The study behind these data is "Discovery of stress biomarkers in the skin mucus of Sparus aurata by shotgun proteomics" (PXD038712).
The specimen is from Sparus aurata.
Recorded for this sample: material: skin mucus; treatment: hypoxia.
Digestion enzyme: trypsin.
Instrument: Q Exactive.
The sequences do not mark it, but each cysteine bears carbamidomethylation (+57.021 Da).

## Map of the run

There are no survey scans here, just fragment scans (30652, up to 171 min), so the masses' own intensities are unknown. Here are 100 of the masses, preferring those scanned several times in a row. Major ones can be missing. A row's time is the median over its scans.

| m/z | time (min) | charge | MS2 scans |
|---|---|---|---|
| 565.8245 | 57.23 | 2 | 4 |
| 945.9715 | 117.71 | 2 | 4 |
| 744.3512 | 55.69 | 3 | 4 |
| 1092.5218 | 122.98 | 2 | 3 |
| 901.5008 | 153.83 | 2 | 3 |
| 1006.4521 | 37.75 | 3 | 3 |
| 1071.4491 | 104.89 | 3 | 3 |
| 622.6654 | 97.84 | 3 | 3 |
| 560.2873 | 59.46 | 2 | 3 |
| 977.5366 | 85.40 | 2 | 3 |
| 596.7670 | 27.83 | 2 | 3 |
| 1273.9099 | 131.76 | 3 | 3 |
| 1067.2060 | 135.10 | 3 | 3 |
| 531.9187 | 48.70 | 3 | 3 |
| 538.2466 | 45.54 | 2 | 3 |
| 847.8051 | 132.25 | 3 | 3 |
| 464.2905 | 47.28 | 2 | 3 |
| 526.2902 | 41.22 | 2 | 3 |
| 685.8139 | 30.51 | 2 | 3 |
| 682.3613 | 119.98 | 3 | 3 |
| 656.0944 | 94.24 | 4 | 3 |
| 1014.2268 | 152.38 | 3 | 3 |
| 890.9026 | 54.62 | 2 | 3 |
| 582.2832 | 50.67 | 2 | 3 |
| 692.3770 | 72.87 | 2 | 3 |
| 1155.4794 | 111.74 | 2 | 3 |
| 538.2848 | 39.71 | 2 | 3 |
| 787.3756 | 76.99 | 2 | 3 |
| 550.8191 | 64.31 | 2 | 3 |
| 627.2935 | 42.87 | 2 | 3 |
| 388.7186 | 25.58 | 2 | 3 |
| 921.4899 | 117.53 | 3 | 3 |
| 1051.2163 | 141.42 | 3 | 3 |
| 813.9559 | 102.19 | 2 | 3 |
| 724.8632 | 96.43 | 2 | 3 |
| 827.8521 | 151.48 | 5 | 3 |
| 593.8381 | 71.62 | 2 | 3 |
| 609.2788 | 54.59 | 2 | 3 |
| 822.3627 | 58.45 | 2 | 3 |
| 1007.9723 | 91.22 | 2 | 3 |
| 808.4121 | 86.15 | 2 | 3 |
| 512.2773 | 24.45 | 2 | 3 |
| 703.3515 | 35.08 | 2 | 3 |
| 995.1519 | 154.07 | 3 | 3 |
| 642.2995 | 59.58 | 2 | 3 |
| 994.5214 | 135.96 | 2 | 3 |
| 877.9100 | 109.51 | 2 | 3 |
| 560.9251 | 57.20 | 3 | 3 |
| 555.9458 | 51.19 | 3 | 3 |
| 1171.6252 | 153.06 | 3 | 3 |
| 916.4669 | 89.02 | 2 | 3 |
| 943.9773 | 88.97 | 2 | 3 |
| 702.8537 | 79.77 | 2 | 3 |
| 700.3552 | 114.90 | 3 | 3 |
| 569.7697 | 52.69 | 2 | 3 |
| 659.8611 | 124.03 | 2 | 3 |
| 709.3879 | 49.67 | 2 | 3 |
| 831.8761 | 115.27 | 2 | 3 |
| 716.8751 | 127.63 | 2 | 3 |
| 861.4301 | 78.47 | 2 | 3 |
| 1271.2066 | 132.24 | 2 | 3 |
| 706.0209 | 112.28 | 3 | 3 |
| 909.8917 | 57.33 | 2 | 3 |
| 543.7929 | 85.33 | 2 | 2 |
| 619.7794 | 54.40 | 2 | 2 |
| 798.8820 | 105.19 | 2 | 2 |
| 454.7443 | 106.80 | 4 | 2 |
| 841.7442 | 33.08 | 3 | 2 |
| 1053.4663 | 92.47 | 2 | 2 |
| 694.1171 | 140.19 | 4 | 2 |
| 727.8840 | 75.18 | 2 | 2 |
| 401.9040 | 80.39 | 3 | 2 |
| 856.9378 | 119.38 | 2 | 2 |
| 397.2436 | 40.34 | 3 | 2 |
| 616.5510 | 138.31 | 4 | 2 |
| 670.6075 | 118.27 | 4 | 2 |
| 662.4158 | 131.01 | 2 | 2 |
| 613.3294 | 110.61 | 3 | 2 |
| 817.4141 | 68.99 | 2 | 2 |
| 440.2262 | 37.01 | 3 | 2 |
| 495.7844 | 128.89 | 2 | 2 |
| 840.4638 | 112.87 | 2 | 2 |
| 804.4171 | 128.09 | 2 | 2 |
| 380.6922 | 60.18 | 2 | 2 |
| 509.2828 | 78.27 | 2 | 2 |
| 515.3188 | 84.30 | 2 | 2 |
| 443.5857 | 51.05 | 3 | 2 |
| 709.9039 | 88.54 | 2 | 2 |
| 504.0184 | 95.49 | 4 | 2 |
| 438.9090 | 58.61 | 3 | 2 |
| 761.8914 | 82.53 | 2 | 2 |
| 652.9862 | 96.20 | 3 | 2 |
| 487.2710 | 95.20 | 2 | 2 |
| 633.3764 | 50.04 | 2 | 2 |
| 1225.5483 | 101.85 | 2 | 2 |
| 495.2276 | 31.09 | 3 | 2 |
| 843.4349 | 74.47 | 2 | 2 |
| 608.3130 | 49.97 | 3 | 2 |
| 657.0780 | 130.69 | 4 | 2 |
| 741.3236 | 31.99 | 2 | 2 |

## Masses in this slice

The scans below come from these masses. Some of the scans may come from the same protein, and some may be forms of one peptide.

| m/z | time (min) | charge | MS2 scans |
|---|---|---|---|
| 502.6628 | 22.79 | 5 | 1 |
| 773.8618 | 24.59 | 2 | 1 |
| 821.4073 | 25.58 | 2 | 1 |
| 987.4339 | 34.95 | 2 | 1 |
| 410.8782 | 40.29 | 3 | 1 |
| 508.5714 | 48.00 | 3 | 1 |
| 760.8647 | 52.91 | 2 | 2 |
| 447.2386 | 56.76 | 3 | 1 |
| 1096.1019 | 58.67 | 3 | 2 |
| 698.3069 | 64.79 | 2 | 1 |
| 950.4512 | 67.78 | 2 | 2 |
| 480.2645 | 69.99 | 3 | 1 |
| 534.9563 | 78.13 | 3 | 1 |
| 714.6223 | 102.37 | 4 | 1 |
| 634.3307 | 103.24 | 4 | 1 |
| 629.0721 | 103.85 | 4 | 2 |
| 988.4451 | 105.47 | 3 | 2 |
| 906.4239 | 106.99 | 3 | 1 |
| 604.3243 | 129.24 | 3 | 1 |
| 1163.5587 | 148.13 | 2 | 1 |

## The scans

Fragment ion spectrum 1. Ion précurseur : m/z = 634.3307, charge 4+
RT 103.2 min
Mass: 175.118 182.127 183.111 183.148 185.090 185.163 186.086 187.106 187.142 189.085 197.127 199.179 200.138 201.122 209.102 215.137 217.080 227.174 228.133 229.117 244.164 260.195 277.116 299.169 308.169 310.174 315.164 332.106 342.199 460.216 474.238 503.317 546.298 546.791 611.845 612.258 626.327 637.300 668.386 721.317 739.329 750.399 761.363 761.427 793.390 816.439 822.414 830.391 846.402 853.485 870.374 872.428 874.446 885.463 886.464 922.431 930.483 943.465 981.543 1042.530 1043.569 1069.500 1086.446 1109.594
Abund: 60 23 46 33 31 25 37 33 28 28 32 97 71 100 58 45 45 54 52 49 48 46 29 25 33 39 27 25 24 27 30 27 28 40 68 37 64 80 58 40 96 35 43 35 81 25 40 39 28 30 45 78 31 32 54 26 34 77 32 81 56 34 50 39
Top hit: AHVNTSEMTDIIIQQNHVGSVIK - 99%
Source protein: Protein BCCIP homolog (BCCIP, A0A671Y4L9)
Peaks accounted for: 209.102 (b(2)), 215.137 (y(4)-NH3++), 260.195 (y(2)), 308.169 (b(3)), 315.164 (int. VNT), 342.199 (int. DII), 503.317 (y(5)), 546.298 (y(10)-H2O++), 546.791 (y(10)-NH3++), 611.845 (y(11)++), 668.386 (y(12)++), 721.317 (b(7)-H2O), 739.329 (b(7)), 853.485 (y(8)), 870.374 (b(8)), 981.543 (y(9)), 1086.446 (b(10)), 1109.594 (y(10))

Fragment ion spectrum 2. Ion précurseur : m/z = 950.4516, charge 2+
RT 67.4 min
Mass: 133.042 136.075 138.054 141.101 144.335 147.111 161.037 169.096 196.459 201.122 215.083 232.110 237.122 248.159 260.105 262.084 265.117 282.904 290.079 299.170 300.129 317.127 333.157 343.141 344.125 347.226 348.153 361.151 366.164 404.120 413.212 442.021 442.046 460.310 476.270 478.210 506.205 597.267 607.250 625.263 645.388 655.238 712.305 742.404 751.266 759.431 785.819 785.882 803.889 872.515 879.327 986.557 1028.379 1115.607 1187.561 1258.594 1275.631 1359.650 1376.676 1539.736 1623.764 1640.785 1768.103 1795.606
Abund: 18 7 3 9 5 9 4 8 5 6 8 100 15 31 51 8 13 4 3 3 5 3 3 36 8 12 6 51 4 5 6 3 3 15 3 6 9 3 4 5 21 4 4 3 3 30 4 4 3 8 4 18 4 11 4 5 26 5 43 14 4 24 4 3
Top hit: CVTYTCENINGQLVTK - 99%
Source protein: Uncharacterized protein (A0A671UBK6)
Peaks accounted for: 133.042 (a(1)), 136.075 (immonium Y), 147.111 (y(1)), 201.122 (int. VT), 232.110 (a(2)), 237.122 (int. TY-CO), 248.159 (y(2)), 260.105 (b(2)), 262.084 (int. TC), 265.117 (int. TY), 290.079 (int. CE), 299.170 (int. GQL), 300.129 (int. NGQ), 333.157 (a(3)), 343.141 (b(3)-H2O), 347.226 (y(3)), 348.153 (int. TYT-H2O), 361.151 (b(3)), 366.164 (int. TYT), 404.120 (int. CEN), 413.212 (int. INGQ), 460.310 (y(4)), 506.205 (b(4)-H2O), 597.267 (a(5)), 607.250 (b(5)-H2O), 625.263 (b(5)), 645.388 (y(6)), 742.404 (y(7)-NH3), 759.431 (y(7)), 872.515 (y(8)), 986.557 (y(9)), 1028.379 (b(8)), 1115.607 (y(10)), 1258.594 (y(11)-NH3), 1275.631 (y(11)), 1359.650 (y(12)-NH3), 1376.676 (y(12)), 1539.736 (y(13)), 1623.764 (y(14)-NH3), 1640.785 (y(14))

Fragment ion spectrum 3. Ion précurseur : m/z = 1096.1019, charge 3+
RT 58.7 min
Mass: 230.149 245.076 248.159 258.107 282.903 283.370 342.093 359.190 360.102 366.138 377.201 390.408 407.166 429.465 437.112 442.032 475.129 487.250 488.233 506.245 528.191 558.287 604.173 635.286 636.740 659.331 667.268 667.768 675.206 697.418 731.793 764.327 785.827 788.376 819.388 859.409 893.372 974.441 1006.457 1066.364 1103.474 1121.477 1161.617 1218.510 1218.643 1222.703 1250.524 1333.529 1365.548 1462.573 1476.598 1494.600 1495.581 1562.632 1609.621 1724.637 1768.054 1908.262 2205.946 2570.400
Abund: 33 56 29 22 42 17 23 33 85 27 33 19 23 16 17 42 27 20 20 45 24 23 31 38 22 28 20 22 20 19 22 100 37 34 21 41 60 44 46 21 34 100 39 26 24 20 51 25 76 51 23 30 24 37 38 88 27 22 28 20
Top hit: unassigned

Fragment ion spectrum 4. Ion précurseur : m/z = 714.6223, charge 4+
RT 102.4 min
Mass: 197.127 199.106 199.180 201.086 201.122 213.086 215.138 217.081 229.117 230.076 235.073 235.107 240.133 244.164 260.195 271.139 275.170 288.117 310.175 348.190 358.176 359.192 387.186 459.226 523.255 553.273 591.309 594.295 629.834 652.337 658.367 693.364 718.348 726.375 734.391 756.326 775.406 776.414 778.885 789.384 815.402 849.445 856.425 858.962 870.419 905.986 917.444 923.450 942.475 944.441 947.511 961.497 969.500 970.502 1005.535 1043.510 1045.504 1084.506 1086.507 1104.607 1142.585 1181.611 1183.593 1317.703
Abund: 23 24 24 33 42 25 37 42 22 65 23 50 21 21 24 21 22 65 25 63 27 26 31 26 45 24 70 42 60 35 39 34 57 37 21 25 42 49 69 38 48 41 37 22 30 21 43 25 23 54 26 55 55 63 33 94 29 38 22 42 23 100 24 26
Top hit: VSRYPDAQQLFVGNVPHDVDKTELK - 90%
Source protein: GTPase activating protein (SH3 domain) binding protein 1 (G3BP1, A0A671US19)
Peaks accounted for: 260.195 (y(2)), 271.139 (int. VGN), 359.192 (int. KTE), 459.226 (b(8)++), 523.255 (b(9)++), 591.309 (y(10)++), 718.348 (b(6)), 726.375 (y(13)++), 789.384 (b(7)), 849.445 (y(15)++), 905.986 (y(16)++), 917.444 (b(8)), 961.497 (y(17)-NH3++), 1045.504 (b(9)), 1181.611 (y(10)), 1183.593 (b(21)++)
Likely also present: YREVQVPDGGWYVYQQR (3+, m/z 715.01): 594.295 (y(4)), 693.364 (y(5)), 775.406 (b(6)), 856.425 (y(6))

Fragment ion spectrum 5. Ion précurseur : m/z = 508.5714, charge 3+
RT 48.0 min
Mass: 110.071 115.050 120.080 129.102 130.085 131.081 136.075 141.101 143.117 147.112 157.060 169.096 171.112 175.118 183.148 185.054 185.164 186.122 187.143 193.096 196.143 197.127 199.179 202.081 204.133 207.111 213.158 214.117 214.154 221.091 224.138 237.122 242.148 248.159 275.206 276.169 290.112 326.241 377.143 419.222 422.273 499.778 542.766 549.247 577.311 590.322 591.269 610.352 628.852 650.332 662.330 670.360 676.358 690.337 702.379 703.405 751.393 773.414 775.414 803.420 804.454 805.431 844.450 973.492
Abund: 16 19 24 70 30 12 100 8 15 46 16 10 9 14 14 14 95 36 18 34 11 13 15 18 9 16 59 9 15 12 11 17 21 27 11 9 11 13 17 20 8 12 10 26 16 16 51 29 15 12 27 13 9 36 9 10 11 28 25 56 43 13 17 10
Top hit: SNGYEEAYSTFKK - 99%
Source protein: Lissencephaly-1 homolog (pafah1b1, A0A671X6F5)
Peaks accounted for: 120.080 (immonium F), 129.102 (y(1)-H2O), 130.085 (y(1)-NH3), 136.075 (immonium Y), 147.112 (y(1)), 185.054 (b(2)-NH3), 202.081 (b(2)), 275.206 (y(2)), 422.273 (y(3)), 542.766 (y(9)-H2O++), 610.352 (y(5)), 773.414 (y(6)), 844.450 (y(7)), 973.492 (y(8))

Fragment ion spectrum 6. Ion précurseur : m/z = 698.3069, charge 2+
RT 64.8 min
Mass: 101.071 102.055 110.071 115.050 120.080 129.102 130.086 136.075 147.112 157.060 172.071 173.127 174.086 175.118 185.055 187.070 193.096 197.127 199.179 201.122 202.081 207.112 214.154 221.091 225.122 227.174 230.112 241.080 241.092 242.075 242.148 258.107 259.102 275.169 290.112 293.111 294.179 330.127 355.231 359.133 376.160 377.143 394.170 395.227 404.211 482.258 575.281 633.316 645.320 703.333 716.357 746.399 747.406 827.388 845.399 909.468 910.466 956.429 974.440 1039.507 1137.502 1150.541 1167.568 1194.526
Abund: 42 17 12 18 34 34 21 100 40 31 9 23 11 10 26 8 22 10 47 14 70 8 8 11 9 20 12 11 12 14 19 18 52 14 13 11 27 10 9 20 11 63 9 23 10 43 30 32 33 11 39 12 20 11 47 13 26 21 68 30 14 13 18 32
Relative to scan 5, this peptide measures about 128.09 Da lighter. Shared peaks include that scan's b(2) and y(1). Shifted by that mass: that scan's y(3) to 294.179 (y(2) here), y(5) to 482.258 (y(4) here), y(6) to 645.320 (y(5) here), y(7) to 716.357 (y(6) here), y(8) to 845.399 (y(7) here).
Top hit: SNGYEEAYSTFK - 99%
Source protein: Lissencephaly-1 homolog (pafah1b1, A0A671X6F5)
Peaks accounted for: 102.055 (immonium E), 120.080 (immonium F), 129.102 (y(1)-H2O), 130.086 (y(1)-NH3), 136.075 (immonium Y), 147.112 (y(1)), 172.071 (int. NG), 174.086 (a(2)), 185.055 (b(2)-NH3), 193.096 (int. GY-CO), 202.081 (b(2)), 221.091 (int. GY), 241.092 (b(3)-H2O), 242.075 (b(3)-NH3), 259.102 (b(3)), 293.111 (int. YE), 294.179 (y(2)), 330.127 (int. EEA), 395.227 (y(3)), 482.258 (y(4)), 645.320 (y(5)), 716.357 (y(6)), 827.388 (y(7)-H2O), 845.399 (y(7)), 956.429 (y(8)-H2O), 974.440 (y(8)), 1137.502 (y(9)), 1194.526 (y(10))
Likely also present: ILQEYITQEGAK (2+, m/z 696.87): 227.174 (b(2)), 275.169 (y(3)), 355.231 (b(3)), 404.211 (y(4)), 633.316 (y(6)), 746.399 (y(7)), 909.468 (y(8))

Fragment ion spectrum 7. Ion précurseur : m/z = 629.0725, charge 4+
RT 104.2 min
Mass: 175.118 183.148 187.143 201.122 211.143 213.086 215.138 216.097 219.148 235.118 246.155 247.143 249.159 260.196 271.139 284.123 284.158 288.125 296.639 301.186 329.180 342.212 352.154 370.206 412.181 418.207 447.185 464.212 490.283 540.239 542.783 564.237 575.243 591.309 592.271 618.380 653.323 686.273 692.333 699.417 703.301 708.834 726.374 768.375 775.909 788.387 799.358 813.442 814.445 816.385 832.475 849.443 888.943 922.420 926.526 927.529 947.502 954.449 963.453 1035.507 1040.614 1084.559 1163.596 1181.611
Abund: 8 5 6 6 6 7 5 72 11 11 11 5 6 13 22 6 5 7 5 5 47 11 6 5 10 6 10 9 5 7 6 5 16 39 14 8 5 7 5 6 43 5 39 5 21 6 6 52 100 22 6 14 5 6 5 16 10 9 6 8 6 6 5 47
Relative to scan 4, this peptide measures about 342.20 Da lighter. Recurring here: that scan's y(2), y(10), y(10)++, y(13)++ and y(15)++. Shifted by that mass: scan 4's b(7) to 447.185 (b(4) here), b(8) to 575.243 (b(5) here), b(9) to 703.301 (b(6) here).
Top hit: YPDAQQLFVGNVPHDVDKTELK - 99%
Source protein: GTPase activating protein (SH3 domain) binding protein 1 (G3BP1, A0A671US19)
Peaks accounted for: 260.196 (y(2)), 271.139 (int. VGN), 284.123 (int. PDA), 370.206 (int. QQL), 412.181 (int. PDAQ), 418.207 (int. FVGN), 447.185 (b(4)), 490.283 (y(4)), 540.239 (int. PDAQQ), 542.783 (y(9)++), 564.237 (int. PHDVD), 575.243 (b(5)), 591.309 (y(10)++), 618.380 (y(5)), 653.323 (int. PDAQQL), 686.273 (b(6)-NH3), 692.333 (int. PHDVDK), 703.301 (b(6)), 726.374 (y(13)++), 775.909 (y(14)++), 788.387 (a(7)), 799.358 (b(7)-NH3), 816.385 (b(7)), 832.475 (y(7)), 849.443 (y(15)++), 947.502 (y(8)), 963.453 (b(8)), 1084.559 (y(9)), 1163.596 (y(10)-H2O), 1181.611 (y(10))

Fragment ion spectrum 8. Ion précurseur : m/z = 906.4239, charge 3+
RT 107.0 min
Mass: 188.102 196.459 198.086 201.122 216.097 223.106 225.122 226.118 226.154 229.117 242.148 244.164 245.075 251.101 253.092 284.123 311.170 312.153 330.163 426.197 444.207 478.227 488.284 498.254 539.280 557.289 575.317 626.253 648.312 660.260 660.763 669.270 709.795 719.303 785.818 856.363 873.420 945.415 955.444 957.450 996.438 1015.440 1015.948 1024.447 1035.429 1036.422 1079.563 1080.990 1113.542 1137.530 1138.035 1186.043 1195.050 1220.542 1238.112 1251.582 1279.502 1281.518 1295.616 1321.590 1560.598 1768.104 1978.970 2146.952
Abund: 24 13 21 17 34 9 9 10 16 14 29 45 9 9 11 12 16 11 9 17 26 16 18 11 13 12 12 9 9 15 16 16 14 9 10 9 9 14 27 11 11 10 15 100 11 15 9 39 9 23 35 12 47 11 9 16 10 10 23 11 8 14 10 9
Top hit: NTIDLIGTGNPRPSSEDDMESPFPK - 90%
Source protein: Protein phosphatase 6 regulatory subunit 2 (PPP6R2, A0A671VMD2)
Peaks accounted for: 188.102 (a(2)), 198.086 (b(2)-H2O), 201.122 (int. ID-CO), 216.097 (b(2)), 226.154 (y(2)-H2O), 229.117 (int. ID), 244.164 (y(2)), 245.075 (int. ED), 311.170 (b(3)-H2O), 312.153 (b(3)-NH3), 330.163 (int. TID), 426.197 (b(4)-H2O), 444.207 (b(4)), 488.284 (y(4)), 539.280 (b(5)-H2O), 557.289 (b(5)), 575.317 (y(5)), 945.415 (y(17)++), 1015.440 (y(19)-H2O++), 1015.948 (y(19)-NH3++), 1024.447 (y(19)++), 1080.990 (y(20)++), 1137.530 (y(21)++), 1138.035 (y(21)++ 13C), 1186.043 (y(22)-H2O++), 1195.050 (y(22)++), 1251.582 (y(23)++), 1281.518 (y(11))

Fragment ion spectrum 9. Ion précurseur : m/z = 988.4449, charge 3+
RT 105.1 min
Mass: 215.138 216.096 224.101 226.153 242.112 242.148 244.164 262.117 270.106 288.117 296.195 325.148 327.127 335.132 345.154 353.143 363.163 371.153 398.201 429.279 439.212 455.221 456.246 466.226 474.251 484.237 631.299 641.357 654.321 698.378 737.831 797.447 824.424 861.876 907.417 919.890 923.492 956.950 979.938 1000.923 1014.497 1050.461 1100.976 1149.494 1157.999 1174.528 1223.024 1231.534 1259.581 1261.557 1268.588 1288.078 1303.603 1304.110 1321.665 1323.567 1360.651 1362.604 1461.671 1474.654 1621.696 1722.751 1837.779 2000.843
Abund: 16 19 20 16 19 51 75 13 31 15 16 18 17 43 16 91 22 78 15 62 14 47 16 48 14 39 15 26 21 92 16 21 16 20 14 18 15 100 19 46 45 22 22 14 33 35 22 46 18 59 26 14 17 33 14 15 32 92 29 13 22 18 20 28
Top hit: EGTTLFNTVYDTCVTSCGCVGPDGKPK - 99%
Source protein: Uncharacterized protein (A0A671UBK6)
Peaks accounted for: 215.138 (int. TL), 216.096 (int. NT), 226.153 (y(2)-H2O), 244.164 (y(2)), 262.117 (int. FN), 270.106 (b(3)-H2O), 288.117 (b(3)), 327.127 (int. GPDG), 345.154 (int. FNT-H2O), 363.163 (int. FNT), 371.153 (b(4)-H2O), 398.201 (int. PDGK), 429.279 (y(4)), 484.237 (b(5)-H2O), 631.299 (b(6)-H2O), 641.357 (y(6)), 698.378 (y(7)), 797.447 (y(8)), 861.876 (y(16)++), 1000.923 (y(18)++), 1014.497 (y(10)), 1050.461 (y(19)++), 1100.976 (y(20)++), 1149.494 (y(21)-NH3++), 1157.999 (y(21)++), 1174.528 (y(11)), 1223.024 (y(22)-NH3++), 1231.534 (y(22)++), 1261.557 (y(12)), 1288.078 (y(23)++), 1362.604 (y(13)), 1461.671 (y(14)), 1621.696 (y(15)), 1722.751 (y(16)), 1837.779 (y(17)), 2000.843 (y(18))

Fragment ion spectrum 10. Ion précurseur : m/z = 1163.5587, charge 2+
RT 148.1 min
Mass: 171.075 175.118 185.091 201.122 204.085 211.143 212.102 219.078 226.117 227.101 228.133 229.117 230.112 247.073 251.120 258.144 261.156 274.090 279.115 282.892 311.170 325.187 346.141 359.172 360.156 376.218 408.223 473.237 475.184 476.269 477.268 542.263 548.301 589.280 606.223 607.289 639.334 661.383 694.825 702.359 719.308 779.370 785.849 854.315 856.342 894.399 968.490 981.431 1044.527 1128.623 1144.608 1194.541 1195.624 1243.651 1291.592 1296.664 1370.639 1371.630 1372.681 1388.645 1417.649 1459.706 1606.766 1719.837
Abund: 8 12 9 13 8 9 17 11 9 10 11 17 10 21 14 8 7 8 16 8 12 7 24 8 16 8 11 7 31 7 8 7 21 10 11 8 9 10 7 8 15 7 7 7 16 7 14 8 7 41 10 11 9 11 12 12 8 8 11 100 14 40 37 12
Top hit: FMVQTIFAPPNVSDMDSLWK - 90%
Source protein: Vesicle-associated membrane protein-associated protein A (VAPA, A0A671VT40)
Peaks accounted for: 251.120 (a(2)), 279.115 (b(2)), 311.170 (int. PNV), 359.172 (int. MVQ), 408.223 (int. PPNV), 589.280 (b(5)-H2O), 607.289 (b(5)), 694.825 (y(12)++), 702.359 (b(6)-H2O), 779.370 (y(6)), 894.399 (y(7)), 981.431 (y(8)), 1194.541 (y(10)), 1291.592 (y(11)), 1370.639 (y(12)-H2O), 1371.630 (y(12)-NH3), 1388.645 (y(12)), 1719.837 (y(15))

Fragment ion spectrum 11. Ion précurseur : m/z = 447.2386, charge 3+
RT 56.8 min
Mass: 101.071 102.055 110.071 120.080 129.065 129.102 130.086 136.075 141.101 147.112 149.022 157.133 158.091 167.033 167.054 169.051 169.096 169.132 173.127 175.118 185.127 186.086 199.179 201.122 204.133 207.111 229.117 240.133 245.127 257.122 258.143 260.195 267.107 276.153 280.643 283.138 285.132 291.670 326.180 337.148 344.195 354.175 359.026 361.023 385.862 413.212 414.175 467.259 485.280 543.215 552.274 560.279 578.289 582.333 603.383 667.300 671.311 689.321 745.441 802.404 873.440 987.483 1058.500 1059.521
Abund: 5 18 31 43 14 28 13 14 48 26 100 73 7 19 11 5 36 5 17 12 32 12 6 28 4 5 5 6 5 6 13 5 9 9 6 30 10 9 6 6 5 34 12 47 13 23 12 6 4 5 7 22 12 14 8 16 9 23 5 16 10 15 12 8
Top hit: LAPANALEFHEK - 99%
Source protein: Phosphatidylinositol transfer protein beta isoform (LOC115582027, A0A671YA58)
Peaks accounted for: 102.055 (immonium E), 110.071 (immonium H), 120.080 (immonium F), 129.102 (y(1)-H2O), 130.086 (y(1)-NH3), 147.112 (y(1)), 157.133 (a(2)), 185.127 (b(2)), 207.111 (y(3)++), 240.133 (int. APA), 257.122 (int. ANA), 258.143 (y(2)-H2O), 276.153 (y(2)), 280.643 (y(4)++), 283.138 (int. PAN), 354.175 (int. APAN), 385.862 (y(10)+++), 413.212 (y(3)), 414.175 (int. EFH), 467.259 (b(5)), 543.215 (int. EFHE), 560.279 (y(4)), 578.289 (y(10)++), 671.311 (y(5)-H2O), 689.321 (y(5)), 802.404 (y(6)), 873.440 (y(7)), 987.483 (y(8))

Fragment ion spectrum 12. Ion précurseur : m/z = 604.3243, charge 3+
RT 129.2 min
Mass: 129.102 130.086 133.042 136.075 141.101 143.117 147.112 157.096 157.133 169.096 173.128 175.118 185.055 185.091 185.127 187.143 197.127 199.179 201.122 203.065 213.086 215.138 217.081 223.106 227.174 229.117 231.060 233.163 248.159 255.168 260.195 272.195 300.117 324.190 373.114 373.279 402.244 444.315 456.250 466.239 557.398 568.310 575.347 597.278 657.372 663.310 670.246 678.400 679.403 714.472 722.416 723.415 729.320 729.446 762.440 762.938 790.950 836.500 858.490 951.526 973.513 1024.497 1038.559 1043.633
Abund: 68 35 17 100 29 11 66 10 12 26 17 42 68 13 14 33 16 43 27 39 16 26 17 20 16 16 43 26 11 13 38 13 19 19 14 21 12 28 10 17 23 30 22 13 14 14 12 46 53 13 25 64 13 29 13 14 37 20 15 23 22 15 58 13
Top hit: DDGPIRALDEGDIALLK - 99%
Source protein: 26S proteasome regulatory subunit 7 (PSMC2, A0A671YF28)
Peaks accounted for: 129.102 (y(1)-H2O), 130.086 (y(1)-NH3), 147.112 (y(1)), 187.143 (y(3)++), 203.065 (a(2)), 231.060 (b(2)), 260.195 (y(2)), 373.279 (y(3)), 444.315 (y(4)), 557.398 (y(5)), 657.372 (y(12)++), 729.446 (y(7)), 762.440 (y(14)++), 762.938 (y(14)++ 13C), 790.950 (y(15)++), 858.490 (y(8)), 973.513 (y(9))

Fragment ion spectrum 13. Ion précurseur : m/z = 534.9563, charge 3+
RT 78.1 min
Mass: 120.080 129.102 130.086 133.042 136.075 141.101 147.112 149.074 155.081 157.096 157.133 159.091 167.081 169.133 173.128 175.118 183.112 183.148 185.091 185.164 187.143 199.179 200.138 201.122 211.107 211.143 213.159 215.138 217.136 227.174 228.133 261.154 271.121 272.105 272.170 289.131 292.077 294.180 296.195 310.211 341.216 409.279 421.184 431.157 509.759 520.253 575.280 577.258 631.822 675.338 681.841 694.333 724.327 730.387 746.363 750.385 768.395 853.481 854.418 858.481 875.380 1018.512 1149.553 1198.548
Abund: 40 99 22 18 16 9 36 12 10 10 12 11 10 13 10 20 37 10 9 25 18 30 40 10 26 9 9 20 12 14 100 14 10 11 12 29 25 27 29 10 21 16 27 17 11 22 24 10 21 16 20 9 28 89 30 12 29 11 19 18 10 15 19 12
Top hit: LNIIMCKPIVCNK - 99%
Source protein: Uncharacterized protein (A0A671UBK6)
Peaks accounted for: 129.102 (y(1)-H2O), 130.086 (y(1)-NH3), 133.042 (immonium C(cam)), 147.112 (y(1)), 200.138 (a(2)), 211.107 (b(2)-NH3), 228.133 (b(2)), 261.154 (y(2)), 310.211 (int. PIV), 341.216 (b(3)), 421.184 (y(3)), 509.759 (y(8)++), 520.253 (y(4)), 575.280 (y(9)++), 631.822 (y(10)++), 730.387 (y(6)), 858.481 (y(7)), 1018.512 (y(8)), 1149.553 (y(9))

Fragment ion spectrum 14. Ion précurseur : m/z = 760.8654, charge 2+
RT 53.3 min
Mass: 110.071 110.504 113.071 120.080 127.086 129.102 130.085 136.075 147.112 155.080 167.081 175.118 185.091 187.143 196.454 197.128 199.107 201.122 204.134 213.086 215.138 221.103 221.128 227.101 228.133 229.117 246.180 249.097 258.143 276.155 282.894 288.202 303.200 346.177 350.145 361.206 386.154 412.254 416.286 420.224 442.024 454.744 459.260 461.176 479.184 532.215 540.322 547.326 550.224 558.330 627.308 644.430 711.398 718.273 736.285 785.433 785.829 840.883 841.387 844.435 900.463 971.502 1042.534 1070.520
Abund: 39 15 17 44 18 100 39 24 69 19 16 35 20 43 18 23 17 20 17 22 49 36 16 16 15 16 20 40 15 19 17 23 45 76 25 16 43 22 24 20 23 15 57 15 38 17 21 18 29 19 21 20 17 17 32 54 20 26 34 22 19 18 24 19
Top hit: unassigned

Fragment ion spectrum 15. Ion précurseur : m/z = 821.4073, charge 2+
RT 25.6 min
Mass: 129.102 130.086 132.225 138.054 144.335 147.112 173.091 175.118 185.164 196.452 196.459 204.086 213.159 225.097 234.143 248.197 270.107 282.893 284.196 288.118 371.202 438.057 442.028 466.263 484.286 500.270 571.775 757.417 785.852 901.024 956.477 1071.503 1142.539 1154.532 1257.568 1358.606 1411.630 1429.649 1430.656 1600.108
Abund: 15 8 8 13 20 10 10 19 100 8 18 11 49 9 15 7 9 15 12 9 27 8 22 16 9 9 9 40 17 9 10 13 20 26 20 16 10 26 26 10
Top hit: VIATDADQENTLHSK - 99%
Source protein: Desmoglein 2 (LOC115573164, A0A671Y448)
Peaks accounted for: 129.102 (y(1)-H2O), 130.086 (y(1)-NH3), 147.112 (y(1)), 173.091 (int. AT), 185.164 (a(2)), 213.159 (b(2)), 225.097 (int. HS), 234.143 (y(2)), 270.107 (int. ATD-H2O), 284.196 (b(3)), 288.118 (int. ATD), 371.202 (y(3)), 484.286 (y(4)), 500.270 (b(5)), 571.775 (y(10)++), 956.477 (y(8)), 1071.503 (y(9)), 1142.539 (y(10)), 1257.568 (y(11)), 1358.606 (y(12)), 1411.630 (y(13)-H2O), 1429.649 (y(13)), 1430.656 (y(13) 13C)

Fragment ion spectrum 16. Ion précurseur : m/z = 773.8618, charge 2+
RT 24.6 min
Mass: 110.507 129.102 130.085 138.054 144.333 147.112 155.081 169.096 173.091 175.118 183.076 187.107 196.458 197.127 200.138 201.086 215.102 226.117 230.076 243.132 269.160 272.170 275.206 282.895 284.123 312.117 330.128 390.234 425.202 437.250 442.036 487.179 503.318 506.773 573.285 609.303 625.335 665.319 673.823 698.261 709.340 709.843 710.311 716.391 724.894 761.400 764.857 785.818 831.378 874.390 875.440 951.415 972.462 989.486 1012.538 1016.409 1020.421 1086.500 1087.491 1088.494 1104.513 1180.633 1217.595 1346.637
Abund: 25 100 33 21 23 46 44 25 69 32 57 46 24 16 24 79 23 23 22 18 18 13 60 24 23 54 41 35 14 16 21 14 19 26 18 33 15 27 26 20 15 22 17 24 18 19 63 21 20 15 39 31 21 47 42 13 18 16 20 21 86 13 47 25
Top hit: EAELDNNEELDKK - 99%
Source protein: Lissencephaly-1 homolog (pafah1b1, A0A671X6F5)
Peaks accounted for: 129.102 (y(1)-H2O), 130.085 (y(1)-NH3), 147.112 (y(1)), 173.091 (a(2)), 183.076 (b(2)-H2O), 201.086 (b(2)), 230.076 (int. DN), 243.132 (int. EL), 275.206 (y(2)), 312.117 (b(3)-H2O), 330.128 (b(3)), 390.234 (y(3)), 425.202 (b(4)-H2O), 487.179 (int. NNEE), 503.318 (y(4)), 609.303 (y(10)++), 673.823 (y(11)++), 709.340 (y(12)++), 709.843 (y(12)++ 13C), 761.400 (y(6)), 764.857 (precursor-H2O++), 875.440 (y(7)), 972.462 (y(8)-NH3), 989.486 (y(8)), 1086.500 (y(9)-H2O), 1087.491 (y(9)-NH3), 1088.494 (y(9)-NH3 13C), 1104.513 (y(9)), 1217.595 (y(10)), 1346.637 (y(11))

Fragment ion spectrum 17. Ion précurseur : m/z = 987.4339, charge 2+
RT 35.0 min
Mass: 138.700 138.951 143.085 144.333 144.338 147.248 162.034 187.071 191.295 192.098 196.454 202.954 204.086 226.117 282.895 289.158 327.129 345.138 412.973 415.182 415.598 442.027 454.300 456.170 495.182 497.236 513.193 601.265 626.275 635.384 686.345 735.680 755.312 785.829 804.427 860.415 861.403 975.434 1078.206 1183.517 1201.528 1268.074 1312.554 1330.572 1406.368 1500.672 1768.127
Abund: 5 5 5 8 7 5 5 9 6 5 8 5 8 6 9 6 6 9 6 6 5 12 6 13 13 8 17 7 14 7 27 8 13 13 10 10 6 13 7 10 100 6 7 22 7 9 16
Top hit: EGTGEGLEPEDSSPQDAQK - 90%
Source protein: R3H domain containing 2 (R3HDM2, A0A671Y1B7)
Peaks accounted for: 187.071 (b(2)), 226.117 (int. PQ), 327.129 (b(4)-H2O), 345.138 (b(4)), 456.170 (b(5)-H2O), 513.193 (b(6)-H2O), 601.265 (y(11)++), 626.275 (b(7)-H2O), 686.345 (y(6)), 755.312 (b(8)-H2O), 860.415 (y(8)), 975.434 (y(9)), 1183.517 (y(11)-H2O), 1201.528 (y(11)), 1312.554 (y(12)-H2O), 1330.572 (y(12)), 1500.672 (y(14))

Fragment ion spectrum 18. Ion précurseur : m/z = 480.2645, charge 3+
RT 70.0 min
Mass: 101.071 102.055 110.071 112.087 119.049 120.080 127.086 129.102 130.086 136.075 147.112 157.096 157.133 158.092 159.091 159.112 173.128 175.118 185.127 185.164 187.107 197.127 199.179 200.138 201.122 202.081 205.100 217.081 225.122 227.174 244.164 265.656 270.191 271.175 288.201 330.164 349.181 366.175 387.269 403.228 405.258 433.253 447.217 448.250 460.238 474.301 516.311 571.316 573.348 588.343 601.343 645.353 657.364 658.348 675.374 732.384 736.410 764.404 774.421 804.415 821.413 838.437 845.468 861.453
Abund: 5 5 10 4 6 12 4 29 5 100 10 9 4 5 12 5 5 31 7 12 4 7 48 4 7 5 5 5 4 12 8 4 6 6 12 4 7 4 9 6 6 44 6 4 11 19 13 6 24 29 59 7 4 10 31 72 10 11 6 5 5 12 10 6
Top hit: RIYPAYSNSVLR - 99%
Source protein: Uncharacterized protein (A0A671UBK6)
Peaks accounted for: 112.087 (immonium R-NH3), 127.086 (b(2)-NH3++), 136.075 (immonium Y), 158.092 (y(1)-NH3), 159.112 (int. SV-CO), 175.118 (y(1)), 187.107 (int. SV), 202.081 (int. SN), 265.656 (b(4)++), 270.191 (b(2)), 271.175 (y(2)-NH3), 288.201 (y(2)), 387.269 (y(3)), 405.258 (a(3)), 433.253 (b(3)), 474.301 (y(4)), 571.316 (y(5)-NH3), 573.348 (a(5)), 588.343 (y(5)), 601.343 (b(5)), 657.364 (y(6)-H2O), 658.348 (y(6)-NH3), 675.374 (y(6)), 736.410 (a(6)), 764.404 (b(6)), 821.413 (y(7)-NH3), 838.437 (y(7))

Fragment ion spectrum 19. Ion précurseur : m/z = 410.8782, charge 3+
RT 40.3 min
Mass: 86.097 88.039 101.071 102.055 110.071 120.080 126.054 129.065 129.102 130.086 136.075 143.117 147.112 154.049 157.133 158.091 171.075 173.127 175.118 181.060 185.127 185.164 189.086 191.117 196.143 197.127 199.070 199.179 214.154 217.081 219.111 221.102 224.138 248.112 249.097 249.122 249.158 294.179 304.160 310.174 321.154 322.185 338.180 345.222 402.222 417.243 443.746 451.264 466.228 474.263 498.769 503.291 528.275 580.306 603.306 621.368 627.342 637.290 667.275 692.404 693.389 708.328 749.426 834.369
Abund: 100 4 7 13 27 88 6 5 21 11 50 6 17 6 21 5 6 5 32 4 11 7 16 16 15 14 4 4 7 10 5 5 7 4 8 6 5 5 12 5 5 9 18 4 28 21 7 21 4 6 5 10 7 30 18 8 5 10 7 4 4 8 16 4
Top hit: SEQHGAGLLYR - 99%
Source protein: Bryoporin-like (LOC115574957, A0A671XS76)
Peaks accounted for: 86.097 (immonium L/I), 101.071 (immonium Q), 102.055 (immonium E), 110.071 (immonium H), 136.075 (immonium Y), 158.091 (y(1)-NH3), 175.118 (y(1)), 189.086 (a(2)), 199.070 (b(2)-H2O), 217.081 (b(2)), 321.154 (y(2)-NH3), 338.180 (y(2)), 443.746 (y(8)++), 451.264 (y(3)), 621.368 (y(5)), 667.275 (b(7)), 692.404 (y(6)), 749.426 (y(7))

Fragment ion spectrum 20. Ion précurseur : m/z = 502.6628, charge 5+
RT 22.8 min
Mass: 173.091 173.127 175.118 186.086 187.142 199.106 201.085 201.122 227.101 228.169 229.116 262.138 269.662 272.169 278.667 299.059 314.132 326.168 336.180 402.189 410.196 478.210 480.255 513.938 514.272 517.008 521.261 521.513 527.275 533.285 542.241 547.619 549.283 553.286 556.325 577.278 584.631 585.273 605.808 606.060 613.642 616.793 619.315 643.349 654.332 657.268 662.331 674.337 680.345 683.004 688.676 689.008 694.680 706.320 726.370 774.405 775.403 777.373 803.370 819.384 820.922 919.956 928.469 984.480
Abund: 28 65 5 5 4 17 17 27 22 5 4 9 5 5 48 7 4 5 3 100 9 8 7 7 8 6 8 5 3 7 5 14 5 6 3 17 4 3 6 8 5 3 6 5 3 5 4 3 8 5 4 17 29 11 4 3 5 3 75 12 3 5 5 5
Top hit: AEVKPESQTTTQRPQR[Deamidated]DQRPR - 85% / AEVKPESQTTTQRPQ[Deamidated]RDQRPR - 10%
Source protein: GTPase activating protein (SH3 domain) binding protein 1 (G3BP1, A0A671US19)
Peaks accounted for (first sequence): 173.091 (a(2)), 175.118 (y(1)), 201.085 (b(2)), 272.169 (y(2)), 278.667 (y(4)++), 314.132 (int. PES), 336.180 (y(5)++), 480.255 (y(11)+++), 513.938 (y(12)+++), 514.272 (y(12)+++ 13C), 527.275 (y(8)++), 547.619 (y(13)+++), 556.325 (y(4)), 613.642 (b(16)+++), 619.315 (y(15)+++), 654.332 (y(5)-NH3), 662.331 (y(16)+++), 820.922 (y(13)++), 919.956 (b(16)++), 928.469 (y(15)++), 984.480 (y(16)-NH3++)

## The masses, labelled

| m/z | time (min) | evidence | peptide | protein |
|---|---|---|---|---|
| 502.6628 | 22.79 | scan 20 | AEVKPESQTTTQRPQR[Deamidated]DQRPR (site uncertain) | G3BP1 |
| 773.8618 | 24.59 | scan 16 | EAELDNNEELDKK | pafah1b1 |
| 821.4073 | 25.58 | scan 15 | VIATDADQENTLHSK | Desmoglein 2 (A0A671Y448) |
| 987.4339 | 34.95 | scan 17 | EGTGEGLEPEDSSPQDAQK | R3HDM2 |
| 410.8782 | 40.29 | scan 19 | SEQHGAGLLYR | Bryoporin-like (A0A671XS76) |
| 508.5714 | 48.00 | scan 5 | SNGYEEAYSTFKK | pafah1b1 |
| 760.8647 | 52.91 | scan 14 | unlabelled | - |
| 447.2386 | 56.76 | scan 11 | LAPANALEFHEK | Phosphatidylinositol transfer protein beta isoform (A0A671YA58) |
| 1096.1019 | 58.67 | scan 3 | unlabelled | - |
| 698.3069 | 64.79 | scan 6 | SNGYEEAYSTFK | pafah1b1 |
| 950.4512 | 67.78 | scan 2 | CVTYTCENINGQLVTK | Uncharacterized protein (A0A671UBK6) |
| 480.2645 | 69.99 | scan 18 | RIYPAYSNSVLR | Uncharacterized protein (A0A671UBK6) |
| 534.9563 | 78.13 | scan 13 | LNIIMCKPIVCNK | Uncharacterized protein (A0A671UBK6) |
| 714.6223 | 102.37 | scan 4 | VSRYPDAQQLFVGNVPHDVDKTELK | G3BP1 |
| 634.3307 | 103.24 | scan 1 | AHVNTSEMTDIIIQQNHVGSVIK | BCCIP |
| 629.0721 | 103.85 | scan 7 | YPDAQQLFVGNVPHDVDKTELK | G3BP1 |
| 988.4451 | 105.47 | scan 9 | EGTTLFNTVYDTCVTSCGCVGPDGKPK | Uncharacterized protein (A0A671UBK6) |
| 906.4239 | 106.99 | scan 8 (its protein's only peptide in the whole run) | NTIDLIGTGNPRPSSEDDMESPFPK | PPP6R2 (rests on one peptide) |
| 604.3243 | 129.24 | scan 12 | DDGPIRALDEGDIALLK | PSMC2 |
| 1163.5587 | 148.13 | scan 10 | FMVQTIFAPPNVSDMDSLWK | VAPA |

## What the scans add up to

- Scans 2, 9, 13 and 18: 4 peptides of Uncharacterized protein (A0A671UBK6). These scans cover residues 228-239, 458-484, 830-842 and 891-906 of its 1041 residues.
- Scans 4, 7 and 20: 3 peptides of GTPase activating protein (SH3 domain) binding protein 1 (G3BP1, A0A671US19). These scans cover residues 300-320 and 350-374 of its 497 residues.
- Scans 5, 6 and 16: 3 peptides of Lissencephaly-1 homolog (pafah1b1, A0A671X6F5). These scans cover residues 21-46 of its 410 residues.